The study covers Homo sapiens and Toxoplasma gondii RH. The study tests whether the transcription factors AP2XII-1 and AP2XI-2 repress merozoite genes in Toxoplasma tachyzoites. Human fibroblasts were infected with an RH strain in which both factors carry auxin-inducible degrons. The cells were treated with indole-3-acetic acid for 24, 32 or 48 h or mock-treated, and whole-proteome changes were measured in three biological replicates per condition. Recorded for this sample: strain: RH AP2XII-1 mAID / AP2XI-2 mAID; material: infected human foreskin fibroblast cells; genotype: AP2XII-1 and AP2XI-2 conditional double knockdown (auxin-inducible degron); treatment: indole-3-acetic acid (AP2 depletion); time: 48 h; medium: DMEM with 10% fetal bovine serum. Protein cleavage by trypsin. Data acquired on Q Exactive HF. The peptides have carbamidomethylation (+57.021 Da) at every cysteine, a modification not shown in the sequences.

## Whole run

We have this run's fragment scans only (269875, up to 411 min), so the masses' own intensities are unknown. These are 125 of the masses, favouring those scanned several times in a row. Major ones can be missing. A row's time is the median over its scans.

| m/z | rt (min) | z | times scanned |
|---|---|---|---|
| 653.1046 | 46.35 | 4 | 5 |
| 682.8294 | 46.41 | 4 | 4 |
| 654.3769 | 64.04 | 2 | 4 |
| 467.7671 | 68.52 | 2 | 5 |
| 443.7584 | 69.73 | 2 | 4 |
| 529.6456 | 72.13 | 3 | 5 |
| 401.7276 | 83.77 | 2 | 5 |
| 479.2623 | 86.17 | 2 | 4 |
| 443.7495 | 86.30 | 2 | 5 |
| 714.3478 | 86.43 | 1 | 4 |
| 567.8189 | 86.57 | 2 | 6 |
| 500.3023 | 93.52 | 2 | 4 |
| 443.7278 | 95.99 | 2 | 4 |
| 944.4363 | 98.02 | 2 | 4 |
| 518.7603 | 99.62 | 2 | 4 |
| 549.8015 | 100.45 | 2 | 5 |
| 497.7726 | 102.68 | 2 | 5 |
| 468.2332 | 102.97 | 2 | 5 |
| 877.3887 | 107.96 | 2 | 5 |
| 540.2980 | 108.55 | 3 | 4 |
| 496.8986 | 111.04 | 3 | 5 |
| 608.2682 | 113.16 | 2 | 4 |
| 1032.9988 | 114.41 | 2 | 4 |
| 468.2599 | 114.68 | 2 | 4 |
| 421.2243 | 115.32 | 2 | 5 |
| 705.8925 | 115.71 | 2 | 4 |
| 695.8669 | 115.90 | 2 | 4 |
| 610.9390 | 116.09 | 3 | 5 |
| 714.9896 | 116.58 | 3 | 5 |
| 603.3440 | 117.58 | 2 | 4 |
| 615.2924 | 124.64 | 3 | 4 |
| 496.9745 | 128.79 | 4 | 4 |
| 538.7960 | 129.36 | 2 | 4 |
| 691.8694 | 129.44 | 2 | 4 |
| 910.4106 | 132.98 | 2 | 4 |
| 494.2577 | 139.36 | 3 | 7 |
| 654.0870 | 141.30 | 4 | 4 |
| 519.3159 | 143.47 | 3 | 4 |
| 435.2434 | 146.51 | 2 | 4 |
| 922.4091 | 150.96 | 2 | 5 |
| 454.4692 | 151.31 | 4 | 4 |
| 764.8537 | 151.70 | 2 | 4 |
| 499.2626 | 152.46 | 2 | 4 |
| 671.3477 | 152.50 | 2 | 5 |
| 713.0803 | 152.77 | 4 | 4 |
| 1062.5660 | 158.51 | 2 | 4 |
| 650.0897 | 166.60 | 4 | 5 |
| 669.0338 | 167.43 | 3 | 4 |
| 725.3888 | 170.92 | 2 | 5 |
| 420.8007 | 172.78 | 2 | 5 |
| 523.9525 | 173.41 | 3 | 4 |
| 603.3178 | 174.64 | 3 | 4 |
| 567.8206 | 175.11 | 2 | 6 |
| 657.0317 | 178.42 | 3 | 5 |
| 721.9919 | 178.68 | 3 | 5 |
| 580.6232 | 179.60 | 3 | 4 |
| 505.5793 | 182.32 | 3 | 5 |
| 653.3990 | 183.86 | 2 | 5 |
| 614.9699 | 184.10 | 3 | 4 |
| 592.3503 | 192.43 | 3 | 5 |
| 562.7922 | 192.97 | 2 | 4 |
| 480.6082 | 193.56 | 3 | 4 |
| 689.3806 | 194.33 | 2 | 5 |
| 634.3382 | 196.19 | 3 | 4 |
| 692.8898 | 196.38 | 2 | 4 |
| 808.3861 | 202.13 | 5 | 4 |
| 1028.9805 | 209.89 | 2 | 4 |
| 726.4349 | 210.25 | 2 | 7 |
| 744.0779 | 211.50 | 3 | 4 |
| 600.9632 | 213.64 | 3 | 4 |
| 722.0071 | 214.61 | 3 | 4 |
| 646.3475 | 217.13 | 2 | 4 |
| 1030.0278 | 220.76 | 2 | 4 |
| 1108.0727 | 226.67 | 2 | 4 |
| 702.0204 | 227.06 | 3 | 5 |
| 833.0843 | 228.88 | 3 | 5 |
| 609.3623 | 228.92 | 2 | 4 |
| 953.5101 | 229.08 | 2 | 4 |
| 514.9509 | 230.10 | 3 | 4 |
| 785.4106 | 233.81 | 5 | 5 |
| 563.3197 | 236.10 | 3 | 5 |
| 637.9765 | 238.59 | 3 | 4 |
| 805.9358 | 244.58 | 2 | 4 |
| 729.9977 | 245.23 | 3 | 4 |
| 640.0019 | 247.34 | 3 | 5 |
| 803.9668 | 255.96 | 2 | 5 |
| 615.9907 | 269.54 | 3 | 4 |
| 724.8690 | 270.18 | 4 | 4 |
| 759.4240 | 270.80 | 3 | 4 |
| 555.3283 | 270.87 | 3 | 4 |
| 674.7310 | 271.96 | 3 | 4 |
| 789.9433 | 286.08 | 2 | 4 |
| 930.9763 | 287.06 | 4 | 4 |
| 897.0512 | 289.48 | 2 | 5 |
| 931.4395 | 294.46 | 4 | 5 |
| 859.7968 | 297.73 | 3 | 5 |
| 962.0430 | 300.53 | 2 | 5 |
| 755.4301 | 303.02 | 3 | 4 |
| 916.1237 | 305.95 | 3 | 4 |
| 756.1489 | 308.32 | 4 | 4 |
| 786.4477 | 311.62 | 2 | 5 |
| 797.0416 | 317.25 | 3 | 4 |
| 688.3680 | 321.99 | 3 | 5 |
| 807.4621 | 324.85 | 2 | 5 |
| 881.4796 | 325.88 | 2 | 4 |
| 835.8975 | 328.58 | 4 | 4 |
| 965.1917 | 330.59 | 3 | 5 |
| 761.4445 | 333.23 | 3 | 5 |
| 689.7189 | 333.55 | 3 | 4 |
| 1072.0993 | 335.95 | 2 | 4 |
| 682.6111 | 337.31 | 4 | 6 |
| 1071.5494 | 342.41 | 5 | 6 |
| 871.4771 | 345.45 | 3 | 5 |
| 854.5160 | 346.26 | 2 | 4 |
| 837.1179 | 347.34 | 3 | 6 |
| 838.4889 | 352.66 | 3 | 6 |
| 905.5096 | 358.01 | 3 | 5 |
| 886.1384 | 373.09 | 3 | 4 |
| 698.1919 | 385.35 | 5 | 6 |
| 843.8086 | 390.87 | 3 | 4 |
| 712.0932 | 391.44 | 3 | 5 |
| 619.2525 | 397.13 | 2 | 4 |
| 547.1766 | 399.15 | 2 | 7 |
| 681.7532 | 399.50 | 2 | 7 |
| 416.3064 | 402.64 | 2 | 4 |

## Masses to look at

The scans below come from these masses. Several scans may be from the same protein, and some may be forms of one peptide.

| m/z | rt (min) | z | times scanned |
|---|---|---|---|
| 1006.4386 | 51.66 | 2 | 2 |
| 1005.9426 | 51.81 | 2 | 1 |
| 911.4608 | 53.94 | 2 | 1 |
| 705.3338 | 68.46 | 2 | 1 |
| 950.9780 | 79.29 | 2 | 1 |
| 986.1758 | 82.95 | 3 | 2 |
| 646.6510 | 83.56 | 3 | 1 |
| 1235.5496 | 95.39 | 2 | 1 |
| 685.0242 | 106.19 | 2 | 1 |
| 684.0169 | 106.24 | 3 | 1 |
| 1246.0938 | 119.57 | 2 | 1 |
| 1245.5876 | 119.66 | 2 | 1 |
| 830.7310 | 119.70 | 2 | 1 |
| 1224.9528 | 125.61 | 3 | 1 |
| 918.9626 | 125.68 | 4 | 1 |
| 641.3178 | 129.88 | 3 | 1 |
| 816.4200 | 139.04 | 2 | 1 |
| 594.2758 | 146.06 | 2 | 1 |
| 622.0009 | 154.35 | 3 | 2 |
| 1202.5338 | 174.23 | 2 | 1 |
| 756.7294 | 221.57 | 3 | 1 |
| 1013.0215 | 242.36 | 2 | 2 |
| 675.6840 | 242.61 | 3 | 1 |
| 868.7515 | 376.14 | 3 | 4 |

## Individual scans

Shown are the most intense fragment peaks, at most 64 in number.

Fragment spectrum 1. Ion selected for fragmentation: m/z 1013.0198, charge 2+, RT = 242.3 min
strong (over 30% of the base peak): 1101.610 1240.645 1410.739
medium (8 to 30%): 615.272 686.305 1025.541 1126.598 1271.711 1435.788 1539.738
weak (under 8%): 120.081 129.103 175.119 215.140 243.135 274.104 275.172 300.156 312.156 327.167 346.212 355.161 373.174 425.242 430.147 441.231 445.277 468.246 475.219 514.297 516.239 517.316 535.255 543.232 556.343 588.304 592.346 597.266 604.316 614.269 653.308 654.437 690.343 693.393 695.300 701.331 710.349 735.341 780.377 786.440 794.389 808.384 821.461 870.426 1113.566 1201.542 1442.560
Candidates:
1) ESGVLEGINTGFQTFVAGAK 99%
Source protein: ARF1-directed GTPase-activating protein,putative (BN1205_066390, B9PME2, Toxoplasma gondii)
Identified fragments: 275.172 is y3 +GAK | 346.212 is y4 +A | 445.277 is y5 +V | 592.346 is y6 +F | 693.393 is y7 +T | 821.461 is y8 +Q | 1025.541 is y10 +GF | 1126.598 is y11 +T | 1240.645 is y12 +N | 1410.739 is y14 +GI | 274.104 is b3 +ESG | 373.174 is b4 +V | 129.103 is y1-18 | 355.161 is b4-18 | 468.246 is b5-18 | 300.156 is internal LEG | 120.081 is imm(F)

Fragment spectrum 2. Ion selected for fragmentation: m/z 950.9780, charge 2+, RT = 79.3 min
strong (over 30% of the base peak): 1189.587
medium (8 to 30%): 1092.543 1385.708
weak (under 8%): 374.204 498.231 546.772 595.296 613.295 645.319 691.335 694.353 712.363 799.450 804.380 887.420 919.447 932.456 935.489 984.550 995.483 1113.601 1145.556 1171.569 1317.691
Candidates:
1) SGSGINPVPPPTSASFTER 90%
Source protein: ARF1-directed GTPase-activating protein,putative (BN1205_066390, B9PME2, Toxoplasma gondii)
Identified fragments: 995.483 is y9 | 1092.543 is y10 +P | 546.772 is y10^2 | 1189.587 is y11 +P | 595.296 is y11^2 | 1385.708 is y13 +PV | 613.295 is b7 | 712.363 is b8 +V | 1171.569 is y11-18 | 498.231 is b6-18 | 694.353 is b8-18

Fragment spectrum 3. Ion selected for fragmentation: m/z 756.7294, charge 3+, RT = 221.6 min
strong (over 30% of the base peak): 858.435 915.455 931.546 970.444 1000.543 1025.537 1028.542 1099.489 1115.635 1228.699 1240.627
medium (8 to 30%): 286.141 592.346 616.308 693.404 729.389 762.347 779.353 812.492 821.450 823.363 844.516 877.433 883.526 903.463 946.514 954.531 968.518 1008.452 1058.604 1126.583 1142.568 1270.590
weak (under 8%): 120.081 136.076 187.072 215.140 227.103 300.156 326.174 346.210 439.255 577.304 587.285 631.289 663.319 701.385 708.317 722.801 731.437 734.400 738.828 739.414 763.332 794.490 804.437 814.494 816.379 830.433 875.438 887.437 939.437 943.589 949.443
Relative to scan 1, the neutral mass is about 243.14 Da heavier. Recurring here: scan 1's y4, y6, y7, y8, y10, y11 and y12. Shifted by that mass: scan 1's b4 to 616.308 (b6 here).
Candidates:
1) SRESGVLEGINTGFQTFVAGAK 99%
Source protein: ARF1-directed GTPase-activating protein,putative (BN1205_066390, B9PME2, Toxoplasma gondii)
Identified fragments: 346.210 is y4 | 592.346 is y6 +FV | 693.404 is y7 +T | 821.450 is y8 +Q | 968.518 is y9 +F | 1025.537 is y10 +G | 1126.583 is y11 +T | 1240.627 is y12 +N | 616.308 is b6 | 729.389 is b7 +L | 858.435 is b8 +E | 915.455 is b9 +G | 1028.542 is b10 +I | 1142.568 is b11 +N | 804.437 is y8-17 | 830.433 is a8 | 1000.543 is a10 | 300.156 is internal LEG | 120.081 is imm(F)

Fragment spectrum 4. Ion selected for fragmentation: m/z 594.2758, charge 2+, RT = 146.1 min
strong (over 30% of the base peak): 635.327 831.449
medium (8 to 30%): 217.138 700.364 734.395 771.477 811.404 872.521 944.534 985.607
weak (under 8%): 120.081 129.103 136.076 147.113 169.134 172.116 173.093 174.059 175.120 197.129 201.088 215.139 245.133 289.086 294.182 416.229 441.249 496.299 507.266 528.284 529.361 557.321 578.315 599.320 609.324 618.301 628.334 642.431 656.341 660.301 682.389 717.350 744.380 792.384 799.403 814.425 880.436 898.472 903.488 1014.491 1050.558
Candidates:
1) [Acetyl]-MDAQTASFFK 90%
Source protein: ARF1-directed GTPase-activating protein,putative (BN1205_066390, B9PME2, Toxoplasma gondii)
Identified fragments: 147.113 is y1 +K | 294.182 is y2 +F | 441.249 is y3 +F | 528.284 is y4 +S | 599.320 is y5 +A | 700.364 is y6 +T | 1014.491 is y9 +DAQ | 174.059 is b1 +[Acetyl]-M | 289.086 is b2 +D | 129.103 is y1-18 | 811.404 is y7-17 | 120.081 is imm(F)

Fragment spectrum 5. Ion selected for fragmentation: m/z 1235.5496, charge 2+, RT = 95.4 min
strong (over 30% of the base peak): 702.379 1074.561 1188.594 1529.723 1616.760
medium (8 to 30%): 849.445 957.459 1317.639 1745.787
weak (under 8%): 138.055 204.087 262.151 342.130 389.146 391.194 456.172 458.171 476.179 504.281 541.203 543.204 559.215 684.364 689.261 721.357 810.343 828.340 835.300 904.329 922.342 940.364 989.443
Candidates:
1) EGYGSTEESPDENPQFPTLESR picked at isotope +1 99%
Source protein: ARF1-directed GTPase-activating protein,putative (BN1205_066390, B9PME2, Toxoplasma gondii)
Identified fragments: 262.151 is y2 +SR | 391.194 is y3 +E | 504.281 is y4 +L | 702.379 is y6 +PT | 849.445 is y7 +F | 1074.561 is y9 +PQ | 1188.594 is y10 +N | 1317.639 is y11 +E | 1529.723 is y13 +PD | 1616.760 is y14 +S | 1745.787 is y15 +E | 940.364 is b9 | 684.364 is y6-18 | 389.146 is b4-18 | 476.179 is b5-18 | 835.300 is b8-18 | 922.342 is b9-18 | 342.130 is internal PDE | 456.172 is internal PDEN

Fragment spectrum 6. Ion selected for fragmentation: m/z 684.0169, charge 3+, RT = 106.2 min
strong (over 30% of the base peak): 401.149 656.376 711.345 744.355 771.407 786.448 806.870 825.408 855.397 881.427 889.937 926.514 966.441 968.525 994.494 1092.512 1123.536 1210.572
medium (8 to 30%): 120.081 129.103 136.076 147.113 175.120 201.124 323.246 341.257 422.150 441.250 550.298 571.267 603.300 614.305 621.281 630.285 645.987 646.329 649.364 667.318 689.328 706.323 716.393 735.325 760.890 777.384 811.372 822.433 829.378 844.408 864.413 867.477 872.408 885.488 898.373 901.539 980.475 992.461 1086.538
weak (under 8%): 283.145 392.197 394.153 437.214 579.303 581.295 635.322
Candidates:
1) KVIPGMDVSELHYEYAAK 99%
Source protein: Proteasome subunit beta (BN1205_070920, B9PQJ5, Toxoplasma gondii)
Identified fragments: 147.113 is y1 +K | 581.295 is y5 | 744.355 is y6 +Y | 881.427 is y7 +H | 994.494 is y8 +L | 1123.536 is y9 +E | 1210.572 is y10 +S | 806.870 is y14^2 | 855.397 is y15^2 +P | 341.257 is b3 +KVI | 129.103 is y1-18 | 201.124 is y2-17 | 646.329 is y11-18^2 | 323.246 is b3-18 | 401.149 is internal PGMD | 136.076 is imm(Y)

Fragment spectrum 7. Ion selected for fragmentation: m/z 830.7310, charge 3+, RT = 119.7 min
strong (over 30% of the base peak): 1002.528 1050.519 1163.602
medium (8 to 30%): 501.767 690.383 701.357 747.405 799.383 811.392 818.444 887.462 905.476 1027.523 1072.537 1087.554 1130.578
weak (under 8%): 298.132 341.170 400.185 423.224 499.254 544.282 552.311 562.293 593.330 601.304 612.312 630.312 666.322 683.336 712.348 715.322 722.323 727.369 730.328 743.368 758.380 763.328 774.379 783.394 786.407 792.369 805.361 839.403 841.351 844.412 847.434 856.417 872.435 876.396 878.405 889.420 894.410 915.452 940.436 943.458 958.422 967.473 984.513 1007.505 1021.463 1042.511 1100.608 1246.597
Candidates:
1) GDSLTGVAGASGEEEGAPSAGPGLFEK 90%
Source protein: ARF1-directed GTPase-activating protein,putative (BN1205_066390, B9PME2, Toxoplasma gondii)
Identified fragments: 423.224 is y3 +FEK | 593.330 is y5 +GL | 690.383 is y6 +P | 747.405 is y7 +G | 818.444 is y8 +A | 905.476 is y9 +S | 1002.528 is y10 +P | 501.767 is y10^2 | 1130.578 is y12 +GA | 630.312 is b7 | 887.462 is y9-18 | 984.513 is y10-18 | 683.336 is b8-18 | 811.392 is b10-18

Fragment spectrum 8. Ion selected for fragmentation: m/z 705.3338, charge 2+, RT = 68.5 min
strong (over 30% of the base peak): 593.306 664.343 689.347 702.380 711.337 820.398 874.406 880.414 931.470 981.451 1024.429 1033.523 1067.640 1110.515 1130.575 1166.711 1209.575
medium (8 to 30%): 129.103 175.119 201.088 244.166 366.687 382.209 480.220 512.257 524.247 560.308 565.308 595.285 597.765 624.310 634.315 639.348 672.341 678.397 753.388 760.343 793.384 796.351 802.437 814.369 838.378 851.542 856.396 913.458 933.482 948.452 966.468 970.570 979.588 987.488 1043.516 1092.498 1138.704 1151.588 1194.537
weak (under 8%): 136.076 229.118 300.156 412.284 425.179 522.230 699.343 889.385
Candidates:
1) AEVETSEGGLFDR 99%
Source protein: ARF1-directed GTPase-activating protein,putative (BN1205_066390, B9PME2, Toxoplasma gondii)
Identified fragments: 175.119 is y1 +R | 664.343 is y6 | 793.384 is y7 +E | 880.414 is y8 +S | 1110.515 is y10 +ET | 1209.575 is y11 +V | 201.088 is b2 +AE | 300.156 is b3 +V | 1092.498 is y10-18

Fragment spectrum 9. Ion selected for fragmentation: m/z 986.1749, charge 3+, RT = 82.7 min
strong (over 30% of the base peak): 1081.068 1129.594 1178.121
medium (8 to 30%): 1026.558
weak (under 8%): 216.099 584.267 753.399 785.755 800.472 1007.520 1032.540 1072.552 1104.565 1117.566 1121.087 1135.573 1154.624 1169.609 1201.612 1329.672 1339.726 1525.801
Candidates:
1) SQVEGTPPPPALQEGEGKQPEASLVGPTR 90%
Source protein: ARF1-directed GTPase-activating protein,putative (BN1205_066390, B9PME2, Toxoplasma gondii)
Identified fragments: 800.472 is y8 | 1026.558 is y10 +PE | 1154.624 is y11 +Q | 1339.726 is y13 +GK | 1525.801 is y15 +GE | 1032.540 is y20^2 | 1081.068 is y21^2 +P | 1129.594 is y22^2 +P | 1178.121 is y23^2 +P | 216.099 is b2 +SQ | 1072.552 is y21-17^2 | 1121.087 is y22-17^2 | 1169.609 is y23-17^2 | 584.267 is b6-18

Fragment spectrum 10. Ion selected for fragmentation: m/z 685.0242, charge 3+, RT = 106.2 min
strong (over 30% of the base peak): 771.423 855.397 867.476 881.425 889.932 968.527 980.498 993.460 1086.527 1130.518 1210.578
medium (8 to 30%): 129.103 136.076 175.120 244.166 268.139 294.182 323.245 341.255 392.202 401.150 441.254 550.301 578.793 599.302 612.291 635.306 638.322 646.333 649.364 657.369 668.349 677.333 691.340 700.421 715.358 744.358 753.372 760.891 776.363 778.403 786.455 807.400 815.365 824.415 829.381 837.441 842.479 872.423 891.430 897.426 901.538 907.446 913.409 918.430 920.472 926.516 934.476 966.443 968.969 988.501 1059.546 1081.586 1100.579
Candidates:
1) KVIPGMDVSELHYEYAAK picked at isotope +3 60%
Source protein: Proteasome subunit beta (BN1205_070920, B9PQJ5, Toxoplasma gondii), if the peptide is right
Identified fragments: 744.358 is y6 | 881.425 is y7 +H | 1210.578 is y10 +SEL | 855.397 is y15^2 | 341.255 is b3 +KVI | 129.103 is y1-18 | 323.245 is b3-18 | 872.423 is b15-18^2 | 136.076 is imm(Y)

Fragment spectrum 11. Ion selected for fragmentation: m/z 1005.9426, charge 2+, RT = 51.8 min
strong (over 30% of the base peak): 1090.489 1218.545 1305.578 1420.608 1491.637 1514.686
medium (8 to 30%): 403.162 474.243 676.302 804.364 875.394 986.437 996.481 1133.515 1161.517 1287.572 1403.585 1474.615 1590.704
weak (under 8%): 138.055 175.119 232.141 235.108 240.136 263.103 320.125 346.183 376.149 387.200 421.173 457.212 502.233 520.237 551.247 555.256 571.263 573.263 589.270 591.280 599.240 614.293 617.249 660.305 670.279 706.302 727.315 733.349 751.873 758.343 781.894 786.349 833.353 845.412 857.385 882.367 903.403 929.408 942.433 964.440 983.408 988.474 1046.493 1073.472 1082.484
Candidates:
1) DFGTVADSGASQAQSDQNGR 99%
Source protein: ARF1-directed GTPase-activating protein,putative (BN1205_066390, B9PME2, Toxoplasma gondii)
Identified fragments: 175.119 is y1 +R | 232.141 is y2 +G | 346.183 is y3 +N | 474.243 is y4 +Q | 589.270 is y5 +D | 676.302 is y6 +S | 804.364 is y7 +Q | 875.394 is y8 +A | 1090.489 is y10 +SQ | 1161.517 is y11 +A | 1218.545 is y12 +G | 1305.578 is y13 +S | 1420.608 is y14 +D | 1491.637 is y15 +A | 1590.704 is y16 +V | 263.103 is b2 +DF | 320.125 is b3 +G | 421.173 is b4 +T | 520.237 is b5 +V | 591.280 is b6 +A | 706.302 is b7 +D | 457.212 is y4-17 | 571.263 is y5-18 | 786.349 is y7-18 | 857.385 is y8-18 | 986.437 is y9-17 | 1073.472 is y10-17 | 1287.572 is y13-18 | 1403.585 is y14-17 | 1474.615 is y15-17 | 403.162 is b4-18 | 502.233 is b5-18 | 573.263 is b6-18 | 235.108 is a2

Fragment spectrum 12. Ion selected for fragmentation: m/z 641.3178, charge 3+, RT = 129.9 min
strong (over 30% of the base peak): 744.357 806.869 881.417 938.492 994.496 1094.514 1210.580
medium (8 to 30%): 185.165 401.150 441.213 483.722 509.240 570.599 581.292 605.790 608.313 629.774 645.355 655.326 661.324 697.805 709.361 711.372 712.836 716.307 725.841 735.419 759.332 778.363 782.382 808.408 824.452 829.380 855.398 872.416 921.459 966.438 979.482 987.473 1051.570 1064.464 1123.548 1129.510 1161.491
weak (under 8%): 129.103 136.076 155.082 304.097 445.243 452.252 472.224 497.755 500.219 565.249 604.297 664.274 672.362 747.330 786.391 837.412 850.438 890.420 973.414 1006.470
Against scan 6, the neutral mass is about 128.10 Da lighter. The peaks in common include scan 6's y5, y6, y7, y8, y9, y10, y14^2 and y15^2.
Candidates:
1) VIPGMDVSELHYEYAAK 99%
Source protein: Proteasome subunit beta (BN1205_070920, B9PQJ5, Toxoplasma gondii)
Identified fragments: 452.252 is y4 | 581.292 is y5 +E | 744.357 is y6 +Y | 881.417 is y7 +H | 441.213 is y7^2 | 994.496 is y8 +L | 497.755 is y8^2 | 1123.548 is y9 +E | 1210.580 is y10 +S | 605.790 is y10^2 | 655.326 is y11^2 +V | 712.836 is y12^2 +D | 778.363 is y13^2 +M | 806.869 is y14^2 +G | 855.398 is y15^2 +P | 570.599 is y15^3 | 129.103 is y1-18 | 185.165 is a2 | 155.082 is internal PG | 304.097 is internal GMD | 401.150 is internal PGMD | 500.219 is internal PGMDV | 136.076 is imm(Y)
Likely also present: KPNLEELNIYTVTM[Oxidation]NK (3+), giving 509.240 is y4 | 709.361 is y6 | 711.372 is b6 | 824.452 is b7 | 872.416 is y7 | 938.492 is b8

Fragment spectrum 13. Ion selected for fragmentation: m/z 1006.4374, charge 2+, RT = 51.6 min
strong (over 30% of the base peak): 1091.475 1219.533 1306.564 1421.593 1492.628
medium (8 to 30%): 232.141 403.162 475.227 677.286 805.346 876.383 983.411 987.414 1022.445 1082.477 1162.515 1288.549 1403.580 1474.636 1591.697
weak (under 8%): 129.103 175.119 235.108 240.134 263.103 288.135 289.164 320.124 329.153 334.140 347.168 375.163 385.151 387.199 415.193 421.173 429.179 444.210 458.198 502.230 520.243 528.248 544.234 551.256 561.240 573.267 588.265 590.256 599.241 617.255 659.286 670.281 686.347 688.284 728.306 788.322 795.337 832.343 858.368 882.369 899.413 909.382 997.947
Relative to scan 11, this peptide measures about 0.99 Da heavier. The peaks in common include that scan's b2, b3, b4, b5, y1 and y2. Moved by the same mass: that scan's y3 to 347.168, y4 to 475.227, y5 to 590.256, y6 to 677.286, y7 to 805.346.
Candidates:
1) DFGTVADSGASQAQSDQN[Deamidated]GR 99%
Source protein: ARF1-directed GTPase-activating protein,putative (BN1205_066390, B9PME2, Toxoplasma gondii)
Identified fragments: 175.119 is y1 +R | 232.141 is y2 +G | 347.168 is y3 +N[Deamidated] | 475.227 is y4 +Q | 590.256 is y5 +D | 677.286 is y6 +S | 805.346 is y7 +Q | 876.383 is y8 +A | 1091.475 is y10 +SQ | 1162.515 is y11 +A | 1219.533 is y12 +G | 1306.564 is y13 +S | 1421.593 is y14 +D | 1492.628 is y15 +A | 1591.697 is y16 +V | 263.103 is b2 +DF | 320.124 is b3 +G | 421.173 is b4 +T | 520.243 is b5 +V | 458.198 is y4-17 | 788.322 is y7-17 | 858.368 is y8-18 | 987.414 is y9-17 | 1288.549 is y13-18 | 1403.580 is y14-18 | 403.162 is b4-18 | 502.230 is b5-18 | 573.267 is b6-18 | 832.343 is b9-18 | 235.108 is a2 | 415.193 is internal SQAQ

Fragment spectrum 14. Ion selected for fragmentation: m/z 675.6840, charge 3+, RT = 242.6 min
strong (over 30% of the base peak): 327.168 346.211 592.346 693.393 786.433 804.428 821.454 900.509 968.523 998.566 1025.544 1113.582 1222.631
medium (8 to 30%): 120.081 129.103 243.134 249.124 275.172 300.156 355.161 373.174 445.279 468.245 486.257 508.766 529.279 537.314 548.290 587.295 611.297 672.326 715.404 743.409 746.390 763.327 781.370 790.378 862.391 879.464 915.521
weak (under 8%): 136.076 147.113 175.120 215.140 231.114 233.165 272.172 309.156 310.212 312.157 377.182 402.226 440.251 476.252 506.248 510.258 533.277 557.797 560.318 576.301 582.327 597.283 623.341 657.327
The same neutral mass as scan 1, in a different charge state and at about the same time. The peaks in common include that scan's b4, y3, y4, y5, y6, y7, y8 and y10.
Candidates:
1) ESGVLEGINTGFQTFVAGAK 99%
Source protein: ARF1-directed GTPase-activating protein,putative (BN1205_066390, B9PME2, Toxoplasma gondii)
Identified fragments: 147.113 is y1 +K | 275.172 is y3 +GA | 346.211 is y4 +A | 445.279 is y5 +V | 592.346 is y6 +F | 693.393 is y7 +T | 821.454 is y8 +Q | 968.523 is y9 +F | 1025.544 is y10 +G | 373.174 is b4 | 486.257 is b5 +L | 672.326 is b7 +EG | 129.103 is y1-18 | 804.428 is y8-17 | 402.226 is y8-18^2 | 476.252 is y9-17^2 | 1222.631 is y12-18 | 355.161 is b4-18 | 468.245 is b5-18 | 215.140 is internal LE-28 | 231.114 is internal TF-18 | 243.134 is internal LE | 249.124 is internal TF | 300.156 is internal LEG | 377.182 is internal FQT | 120.081 is imm(F)

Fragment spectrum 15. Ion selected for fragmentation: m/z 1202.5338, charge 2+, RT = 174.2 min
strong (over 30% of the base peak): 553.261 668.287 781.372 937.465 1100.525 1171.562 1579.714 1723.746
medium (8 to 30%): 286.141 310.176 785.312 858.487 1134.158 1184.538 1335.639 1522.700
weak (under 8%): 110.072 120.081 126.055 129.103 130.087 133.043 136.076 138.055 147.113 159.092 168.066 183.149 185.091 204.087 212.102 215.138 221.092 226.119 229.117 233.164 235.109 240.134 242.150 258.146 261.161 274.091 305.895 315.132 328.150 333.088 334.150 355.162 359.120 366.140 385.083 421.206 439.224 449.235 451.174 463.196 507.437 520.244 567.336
Candidates:
1) GDLFSCGSGSTYAYGVLDNEYK picked at isotope +1 99%
Source protein: Proteasome subunit beta (BN1205_070920, B9PQJ5, Toxoplasma gondii)
Identified fragments: 147.113 is y1 +K | 310.176 is y2 +Y | 439.224 is y3 +E | 553.261 is y4 +N | 668.287 is y5 +D | 781.372 is y6 +L | 937.465 is y8 +GV | 1100.525 is y9 +Y | 1171.562 is y10 +A | 1522.700 is y13 +STY | 1579.714 is y14 +G | 286.141 is b3 +GDL | 520.244 is b5 +FS | 129.103 is y1-18 | 130.087 is y1-17 | 421.206 is y3-18 | 258.146 is a3 | 221.092 is internal YG | 229.117 is internal DL | 233.164 is internal LF-28 | 235.109 is internal FS | 261.161 is internal LF | 359.120 is internal DNE | 120.081 is imm(F) | 133.043 is imm(C(cam)) | 136.076 is imm(Y)

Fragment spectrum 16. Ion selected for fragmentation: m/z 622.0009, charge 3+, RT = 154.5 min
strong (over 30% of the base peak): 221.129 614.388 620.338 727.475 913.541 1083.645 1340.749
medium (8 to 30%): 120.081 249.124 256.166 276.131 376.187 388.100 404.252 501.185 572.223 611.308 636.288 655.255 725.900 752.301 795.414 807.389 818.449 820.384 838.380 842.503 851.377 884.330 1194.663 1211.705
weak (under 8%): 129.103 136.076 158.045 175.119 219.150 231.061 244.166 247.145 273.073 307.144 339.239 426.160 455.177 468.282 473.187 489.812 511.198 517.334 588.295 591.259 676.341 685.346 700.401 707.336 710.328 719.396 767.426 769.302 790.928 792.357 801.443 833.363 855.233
Candidates:
1) TFFQEQGIADLPIKEK 99%
Source protein: ARF1-directed GTPase-activating protein,putative (BN1205_066390, B9PME2, Toxoplasma gondii)
Identified fragments: 404.252 is y3 +KEK | 517.334 is y4 +I | 614.388 is y5 +P | 727.475 is y6 +L | 842.503 is y7 +D | 913.541 is y8 +A | 1083.645 is y10 +GI | 1211.705 is y11 +Q | 1340.749 is y12 +E | 249.124 is b2 +TF | 838.380 is b7 | 129.103 is y1-18 | 725.900 is y13-18^2 | 221.129 is a2 | 339.239 is internal PIK | 468.282 is internal PIKE | 120.081 is imm(F)

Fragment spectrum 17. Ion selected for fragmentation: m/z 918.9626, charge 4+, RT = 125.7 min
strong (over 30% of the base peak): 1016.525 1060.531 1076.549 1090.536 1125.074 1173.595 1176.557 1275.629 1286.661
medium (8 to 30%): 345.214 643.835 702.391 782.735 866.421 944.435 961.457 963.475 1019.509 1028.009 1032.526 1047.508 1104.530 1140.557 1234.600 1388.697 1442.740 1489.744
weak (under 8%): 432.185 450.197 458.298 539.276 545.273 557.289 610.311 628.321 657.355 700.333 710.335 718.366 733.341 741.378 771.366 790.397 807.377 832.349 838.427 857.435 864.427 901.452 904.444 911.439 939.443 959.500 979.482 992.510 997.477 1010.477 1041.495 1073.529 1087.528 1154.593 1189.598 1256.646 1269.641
Candidates:
1) DLATGVAGATTGPSGAPPPPELSADGVPVATGKDENEVK 90%
Source protein: ARF1-directed GTPase-activating protein,putative (BN1205_066390, B9PME2, Toxoplasma gondii)
Identified fragments: 733.341 is y6 | 1019.509 is y9 +TGK | 1090.536 is y10 +A | 1189.598 is y11 +V | 1286.661 is y12 +P | 643.835 is y12^2 | 1442.740 is y14 +GV | 610.311 is y18^3 | 979.482 is y19^2 +E | 1028.009 is y20^2 +P | 1076.549 is y21^2 +P | 1125.074 is y22^2 +P | 1173.595 is y23^2 +P | 782.735 is y23^3 | 557.289 is b6 | 628.321 is b7 +A | 857.435 is b10 +GAT | 1073.529 is y10-17 | 1269.641 is y12-17 | 539.276 is b6-18 | 997.477 is b12-18
Likely also present: NSFTLVCGSEGEVLPTK (2+), giving 345.214 is y3 | 450.197 is b4 | 458.298 is y4 | 959.500 is y9 | 1016.525 is y10 | 1176.557 is y11 | 1275.629 is y12

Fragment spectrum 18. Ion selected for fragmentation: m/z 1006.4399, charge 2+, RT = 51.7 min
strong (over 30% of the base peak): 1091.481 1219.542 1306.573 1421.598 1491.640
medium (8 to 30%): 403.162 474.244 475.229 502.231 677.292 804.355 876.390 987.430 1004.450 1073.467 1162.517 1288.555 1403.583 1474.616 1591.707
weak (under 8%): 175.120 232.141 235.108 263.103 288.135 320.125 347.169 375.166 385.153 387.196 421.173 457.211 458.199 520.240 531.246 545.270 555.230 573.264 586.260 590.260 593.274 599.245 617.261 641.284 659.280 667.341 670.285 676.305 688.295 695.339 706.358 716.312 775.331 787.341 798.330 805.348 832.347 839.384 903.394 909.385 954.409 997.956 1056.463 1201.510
The same precursor as scan 13 and at about the same time. Shared peaks include scan 13's y7, y8, y10, y11, y12, y13, y14 and y16.
Candidates:
1) DFGTVADSGASQAQSDQN[Deamidated]GR 99%
Source protein: ARF1-directed GTPase-activating protein,putative (BN1205_066390, B9PME2, Toxoplasma gondii)
Identified fragments: 175.120 is y1 +R | 232.141 is y2 +G | 347.169 is y3 +N[Deamidated] | 475.229 is y4 +Q | 590.260 is y5 +D | 677.292 is y6 +S | 805.348 is y7 +Q | 876.390 is y8 +A | 1004.450 is y9 +Q | 1091.481 is y10 +S | 1162.517 is y11 +A | 1219.542 is y12 +G | 1306.573 is y13 +S | 1421.598 is y14 +D | 1591.707 is y16 +VA | 263.103 is b2 +DF | 320.125 is b3 +G | 421.173 is b4 +T | 520.240 is b5 +V | 458.199 is y4-17 | 659.280 is y6-18 | 787.341 is y7-18 | 987.430 is y9-17 | 1073.467 is y10-18 | 1201.510 is y12-18 | 1288.555 is y13-18 | 1403.583 is y14-18 | 1474.616 is y15-18 | 403.162 is b4-18 | 502.231 is b5-18 | 573.264 is b6-18 | 688.295 is b7-18 | 775.331 is b8-18 | 832.347 is b9-18 | 903.394 is b10-18 | 235.108 is a2

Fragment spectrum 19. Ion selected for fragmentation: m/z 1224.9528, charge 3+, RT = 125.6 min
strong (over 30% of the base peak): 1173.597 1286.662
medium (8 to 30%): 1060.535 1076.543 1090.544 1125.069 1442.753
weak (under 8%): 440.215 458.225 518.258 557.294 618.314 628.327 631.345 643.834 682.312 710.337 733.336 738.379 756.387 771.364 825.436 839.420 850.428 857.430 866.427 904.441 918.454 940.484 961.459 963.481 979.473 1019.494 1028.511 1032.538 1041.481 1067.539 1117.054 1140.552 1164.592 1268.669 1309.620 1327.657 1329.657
Same neutral mass as scan 17, at another charge and at about the same time. Recurring here: scan 17's y9, y10, y12, y12^2, y14, y21^2, y22^2 and y23^2.
Candidates:
1) DLATGVAGATTGPSGAPPPPELSADGVPVATGKDENEVK 90%
Source protein: ARF1-directed GTPase-activating protein,putative (BN1205_066390, B9PME2, Toxoplasma gondii)
Identified fragments: 618.314 is y5 | 733.336 is y6 +D | 918.454 is y8 +GK | 1019.494 is y9 +T | 1090.544 is y10 +A | 1286.662 is y12 +PV | 643.834 is y12^2 | 1442.753 is y14 +GV | 1076.543 is y21^2 | 1125.069 is y22^2 +P | 1173.597 is y23^2 +P | 1329.657 is y27^2 | 458.225 is b5 | 557.294 is b6 +V | 628.327 is b7 +A | 756.387 is b9 +GA | 857.430 is b10 +T | 1327.657 is b16 | 1067.539 is y21-18^2 | 1164.592 is y23-18^2 | 440.215 is b5-18 | 738.379 is b9-18 | 839.420 is b10-18 | 940.484 is b11-18 | 518.258 is internal PPPPE | 631.345 is internal PPPPEL

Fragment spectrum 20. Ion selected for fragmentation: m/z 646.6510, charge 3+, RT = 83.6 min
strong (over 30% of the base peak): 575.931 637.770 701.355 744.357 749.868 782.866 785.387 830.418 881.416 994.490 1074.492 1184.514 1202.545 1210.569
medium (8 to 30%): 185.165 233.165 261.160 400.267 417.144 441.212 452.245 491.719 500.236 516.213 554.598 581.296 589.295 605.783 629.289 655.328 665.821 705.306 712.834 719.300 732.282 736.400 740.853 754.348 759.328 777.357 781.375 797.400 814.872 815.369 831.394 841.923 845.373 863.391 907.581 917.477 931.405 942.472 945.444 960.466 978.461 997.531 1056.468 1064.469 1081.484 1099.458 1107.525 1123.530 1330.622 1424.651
Against scan 12, this peptide measures about 16.00 Da heavier. Recurring here: scan 12's y7, y7^2, y8, y9, y10, y10^2, y11^2 and y12^2. Shifted by that mass, divided by the ion's charge: that scan's y14^2 to 814.872, y15^2 to 863.391, y15^3 to 575.931.
Candidates:
1) VIPGM[Oxidation]DVSELHYEYAAK 99%
Source protein: Proteasome subunit beta (BN1205_070920, B9PQJ5, Toxoplasma gondii)
Identified fragments: 452.245 is y4 | 581.296 is y5 +E | 744.357 is y6 +Y | 881.416 is y7 +H | 441.212 is y7^2 | 994.490 is y8 +L | 1123.530 is y9 +E | 1210.569 is y10 +S | 605.783 is y10^2 | 655.328 is y11^2 +V | 1424.651 is y12 +D | 712.834 is y12^2 | 814.872 is y14^2 +GM[Oxidation] | 863.391 is y15^2 +P | 575.931 is y15^3 | 629.289 is b6 | 777.357 is y13-18^2 | 782.866 is y14-64^2 | 831.394 is y15-64^2 | 797.400 is b8-18 | 185.165 is a2 | 417.144 is internal PGM[Oxidation]D | 516.213 is internal PGM[Oxidation]DV | 815.369 is y14^2 isotope

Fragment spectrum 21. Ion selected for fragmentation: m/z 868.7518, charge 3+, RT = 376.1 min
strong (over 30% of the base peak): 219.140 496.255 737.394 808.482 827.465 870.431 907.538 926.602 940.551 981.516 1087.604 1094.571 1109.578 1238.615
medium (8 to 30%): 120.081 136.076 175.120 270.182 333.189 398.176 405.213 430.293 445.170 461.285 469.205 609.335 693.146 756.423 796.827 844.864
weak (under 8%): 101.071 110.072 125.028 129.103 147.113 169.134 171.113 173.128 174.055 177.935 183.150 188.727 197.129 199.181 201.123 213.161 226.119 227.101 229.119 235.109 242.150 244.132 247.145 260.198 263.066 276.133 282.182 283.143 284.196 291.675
Candidates:
1) GVDLDQLLDM[Oxidation]SYEQLMQLYSAR 90%
Source protein: Small ribosomal subunit protein uS19 (RPS15, P62841, Homo sapiens)
Identified fragments: 175.120 is y1 +R | 333.189 is y3 +SA | 496.255 is y4 +Y | 609.335 is y5 +L | 737.394 is y6 +Q | 981.516 is y8 +LM | 1109.578 is y9 +Q | 1238.615 is y10 +E | 129.103 is a2 | 244.132 is a3 | 405.213 is internal QLY | 101.071 is imm(Q) | 136.076 is imm(Y)

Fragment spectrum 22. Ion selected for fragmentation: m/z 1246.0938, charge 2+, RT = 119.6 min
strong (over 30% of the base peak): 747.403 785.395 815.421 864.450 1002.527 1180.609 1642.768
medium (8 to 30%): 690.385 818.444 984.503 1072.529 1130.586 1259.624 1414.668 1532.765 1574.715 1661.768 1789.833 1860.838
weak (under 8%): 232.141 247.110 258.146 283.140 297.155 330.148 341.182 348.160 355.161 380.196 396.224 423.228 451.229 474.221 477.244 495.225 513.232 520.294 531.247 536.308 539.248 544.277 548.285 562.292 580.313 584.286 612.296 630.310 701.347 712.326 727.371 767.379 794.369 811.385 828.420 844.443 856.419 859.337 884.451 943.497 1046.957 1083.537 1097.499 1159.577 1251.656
Candidates:
1) GDSLTGVAGASGEEEGAPSAGPGLFEK picked at isotope +1 99%
Source protein: ARF1-directed GTPase-activating protein,putative (BN1205_066390, B9PME2, Toxoplasma gondii)
Identified fragments: 423.228 is y3 +FEK | 536.308 is y4 +L | 690.385 is y6 +PG | 747.403 is y7 +G | 818.444 is y8 +A | 1002.527 is y10 +PS | 1130.586 is y12 +GA | 1259.624 is y13 +E | 1574.715 is y16 +GEE | 1661.768 is y17 +S | 1789.833 is y19 +GA | 1860.838 is y20 +A | 1159.577 is y25^2 | 474.221 is b5 | 531.247 is b6 +G | 630.310 is b7 +V | 701.347 is b8 +A | 258.146 is y2-18 | 984.503 is y10-18 | 355.161 is b4-18 | 513.232 is b6-18 | 612.296 is b7-18 | 811.385 is b10-18 | 283.140 is internal AGPG | 544.277 is internal PGLFE

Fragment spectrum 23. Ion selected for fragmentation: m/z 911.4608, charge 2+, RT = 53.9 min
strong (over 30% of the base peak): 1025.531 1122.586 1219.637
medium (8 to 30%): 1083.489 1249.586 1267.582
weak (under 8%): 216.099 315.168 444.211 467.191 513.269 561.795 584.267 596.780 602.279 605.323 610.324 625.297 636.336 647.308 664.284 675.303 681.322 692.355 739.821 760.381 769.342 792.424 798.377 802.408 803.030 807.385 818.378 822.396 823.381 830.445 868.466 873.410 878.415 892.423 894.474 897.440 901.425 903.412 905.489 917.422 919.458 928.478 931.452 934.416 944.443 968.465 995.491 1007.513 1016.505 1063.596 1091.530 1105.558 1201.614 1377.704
Candidates:
1) SQVEGTPPPPALQEGEGK picked at isotope +1 99%
Source protein: ARF1-directed GTPase-activating protein,putative (BN1205_066390, B9PME2, Toxoplasma gondii)
Identified fragments: 647.308 is y6 | 760.381 is y7 +L | 928.478 is y9 +PA | 1025.531 is y10 +P | 513.269 is y10^2 | 1122.586 is y11 +P | 561.795 is y11^2 | 1219.637 is y12 +P | 610.324 is y12^2 | 1377.704 is y14 +GT | 216.099 is b2 +SQ | 315.168 is b3 +V | 444.211 is b4 +E | 602.279 is b6 +GT | 1007.513 is y10-18 | 1105.558 is y11-17 | 584.267 is b6-18 | 681.322 is b7-18 | 636.336 is internal PPALQE

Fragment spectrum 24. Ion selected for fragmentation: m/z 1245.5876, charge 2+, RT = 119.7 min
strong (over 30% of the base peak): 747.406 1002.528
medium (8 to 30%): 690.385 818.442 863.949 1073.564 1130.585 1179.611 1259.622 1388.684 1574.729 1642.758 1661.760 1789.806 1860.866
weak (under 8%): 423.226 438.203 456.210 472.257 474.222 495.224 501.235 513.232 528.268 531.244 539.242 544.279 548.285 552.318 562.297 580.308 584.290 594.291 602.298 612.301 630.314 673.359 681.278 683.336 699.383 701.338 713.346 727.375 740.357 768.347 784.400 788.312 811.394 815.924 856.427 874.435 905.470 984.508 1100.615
The same neutral mass as scan 7, at another charge and at about the same time. Recurring here: that scan's b7, y3, y6, y7, y8, y9, y10 and y12.
Candidates:
1) GDSLTGVAGASGEEEGAPSAGPGLFEK 99%
Source protein: ARF1-directed GTPase-activating protein,putative (BN1205_066390, B9PME2, Toxoplasma gondii)
Identified fragments: 423.226 is y3 +FEK | 690.385 is y6 +PGL | 747.406 is y7 +G | 818.442 is y8 +A | 905.470 is y9 +S | 1002.528 is y10 +P | 1073.564 is y11 +A | 1130.585 is y12 +G | 1259.622 is y13 +E | 1388.684 is y14 +E | 1574.729 is y16 +GE | 1661.760 is y17 +S | 1789.806 is y19 +GA | 1860.866 is y20 +A | 474.222 is b5 | 531.244 is b6 +G | 630.314 is b7 +V | 701.338 is b8 +A | 673.359 is y6-17 | 984.508 is y10-18 | 456.210 is b5-18 | 513.232 is b6-18 | 612.301 is b7-18 | 683.336 is b8-18 | 740.357 is b9-18 | 811.394 is b10-18 | 544.279 is internal PGLFE

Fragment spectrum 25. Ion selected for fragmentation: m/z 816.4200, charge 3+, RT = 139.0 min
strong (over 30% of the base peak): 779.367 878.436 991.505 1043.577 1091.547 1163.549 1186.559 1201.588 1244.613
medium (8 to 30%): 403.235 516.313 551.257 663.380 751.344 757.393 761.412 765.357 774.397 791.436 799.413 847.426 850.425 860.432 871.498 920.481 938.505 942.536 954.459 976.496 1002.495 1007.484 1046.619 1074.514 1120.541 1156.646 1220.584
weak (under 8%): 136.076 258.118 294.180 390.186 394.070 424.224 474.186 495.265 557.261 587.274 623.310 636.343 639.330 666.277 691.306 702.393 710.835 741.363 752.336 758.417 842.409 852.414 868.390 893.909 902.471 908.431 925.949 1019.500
Candidates: unknown

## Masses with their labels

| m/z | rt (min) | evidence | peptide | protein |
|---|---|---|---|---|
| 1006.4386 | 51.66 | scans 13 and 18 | DFGTVADSGASQAQSDQN[Deamidated]GR | ARF1-directed GTPase-activating protein,putative (B9PME2) |
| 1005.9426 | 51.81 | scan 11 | DFGTVADSGASQAQSDQNGR | ARF1-directed GTPase-activating protein,putative (B9PME2) |
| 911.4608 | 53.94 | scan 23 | SQVEGTPPPPALQEGEGK picked at isotope +1 | ARF1-directed GTPase-activating protein,putative (B9PME2) |
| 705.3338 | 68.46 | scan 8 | AEVETSEGGLFDR | ARF1-directed GTPase-activating protein,putative (B9PME2) |
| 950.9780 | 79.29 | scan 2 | SGSGINPVPPPTSASFTER | ARF1-directed GTPase-activating protein,putative (B9PME2) |
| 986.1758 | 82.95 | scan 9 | SQVEGTPPPPALQEGEGKQPEASLVGPTR | ARF1-directed GTPase-activating protein,putative (B9PME2) |
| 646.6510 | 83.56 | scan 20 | VIPGM[Oxidation]DVSELHYEYAAK | Proteasome subunit beta (B9PQJ5) |
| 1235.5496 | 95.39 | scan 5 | EGYGSTEESPDENPQFPTLESR picked at isotope +1 | ARF1-directed GTPase-activating protein,putative (B9PME2) |
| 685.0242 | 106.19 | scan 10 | KVIPGMDVSELHYEYAAK picked at isotope +3 (uncertain) | Proteasome subunit beta (B9PQJ5), if the peptide is right |
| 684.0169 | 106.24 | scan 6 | KVIPGMDVSELHYEYAAK | Proteasome subunit beta (B9PQJ5) |
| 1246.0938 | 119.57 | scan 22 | GDSLTGVAGASGEEEGAPSAGPGLFEK picked at isotope +1 | ARF1-directed GTPase-activating protein,putative (B9PME2) |
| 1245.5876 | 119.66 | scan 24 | GDSLTGVAGASGEEEGAPSAGPGLFEK | ARF1-directed GTPase-activating protein,putative (B9PME2) |
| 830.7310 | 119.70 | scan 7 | GDSLTGVAGASGEEEGAPSAGPGLFEK | ARF1-directed GTPase-activating protein,putative (B9PME2) |
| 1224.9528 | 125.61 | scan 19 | DLATGVAGATTGPSGAPPPPELSADGVPVATGKDENEVK | ARF1-directed GTPase-activating protein,putative (B9PME2) |
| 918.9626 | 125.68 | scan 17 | DLATGVAGATTGPSGAPPPPELSADGVPVATGKDENEVK | ARF1-directed GTPase-activating protein,putative (B9PME2) |
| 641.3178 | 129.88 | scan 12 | VIPGMDVSELHYEYAAK | Proteasome subunit beta (B9PQJ5) |
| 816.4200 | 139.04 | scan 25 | unlabelled | - |
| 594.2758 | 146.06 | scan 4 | [Acetyl]-MDAQTASFFK | ARF1-directed GTPase-activating protein,putative (B9PME2) |
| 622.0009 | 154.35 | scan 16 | TFFQEQGIADLPIKEK | ARF1-directed GTPase-activating protein,putative (B9PME2) |
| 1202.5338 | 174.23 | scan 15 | GDLFSCGSGSTYAYGVLDNEYK picked at isotope +1 | Proteasome subunit beta (B9PQJ5) |
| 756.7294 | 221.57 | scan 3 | SRESGVLEGINTGFQTFVAGAK | ARF1-directed GTPase-activating protein,putative (B9PME2) |
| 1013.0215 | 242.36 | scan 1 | ESGVLEGINTGFQTFVAGAK | ARF1-directed GTPase-activating protein,putative (B9PME2) |
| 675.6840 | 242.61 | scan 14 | ESGVLEGINTGFQTFVAGAK | ARF1-directed GTPase-activating protein,putative (B9PME2) |
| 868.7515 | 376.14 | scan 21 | GVDLDQLLDM[Oxidation]SYEQLMQLYSAR | RPS15 |

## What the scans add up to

- Scans 1, 2, 3, 4, 5, 7, 8, 9, 11, 13, 14, 16, 17, 18, 19, 22, 23 and 24: 12 peptides of ARF1-directed GTPase-activating protein,putative (BN1205_066390, B9PME2, Toxoplasma gondii). These scans cover residues 14-23, 98-113, 128-156, 164-182, 197-216, 265-291, 309-347, 351-372, 386-398 and 464-485 of its 502 residues.
- Scans 6, 12, 15 and 20: 3 peptides of Proteasome subunit beta (BN1205_070920, B9PQJ5, Toxoplasma gondii). These scans cover residues 221-242 and 284-301 of its 309 residues. Scan 10 may belong here too.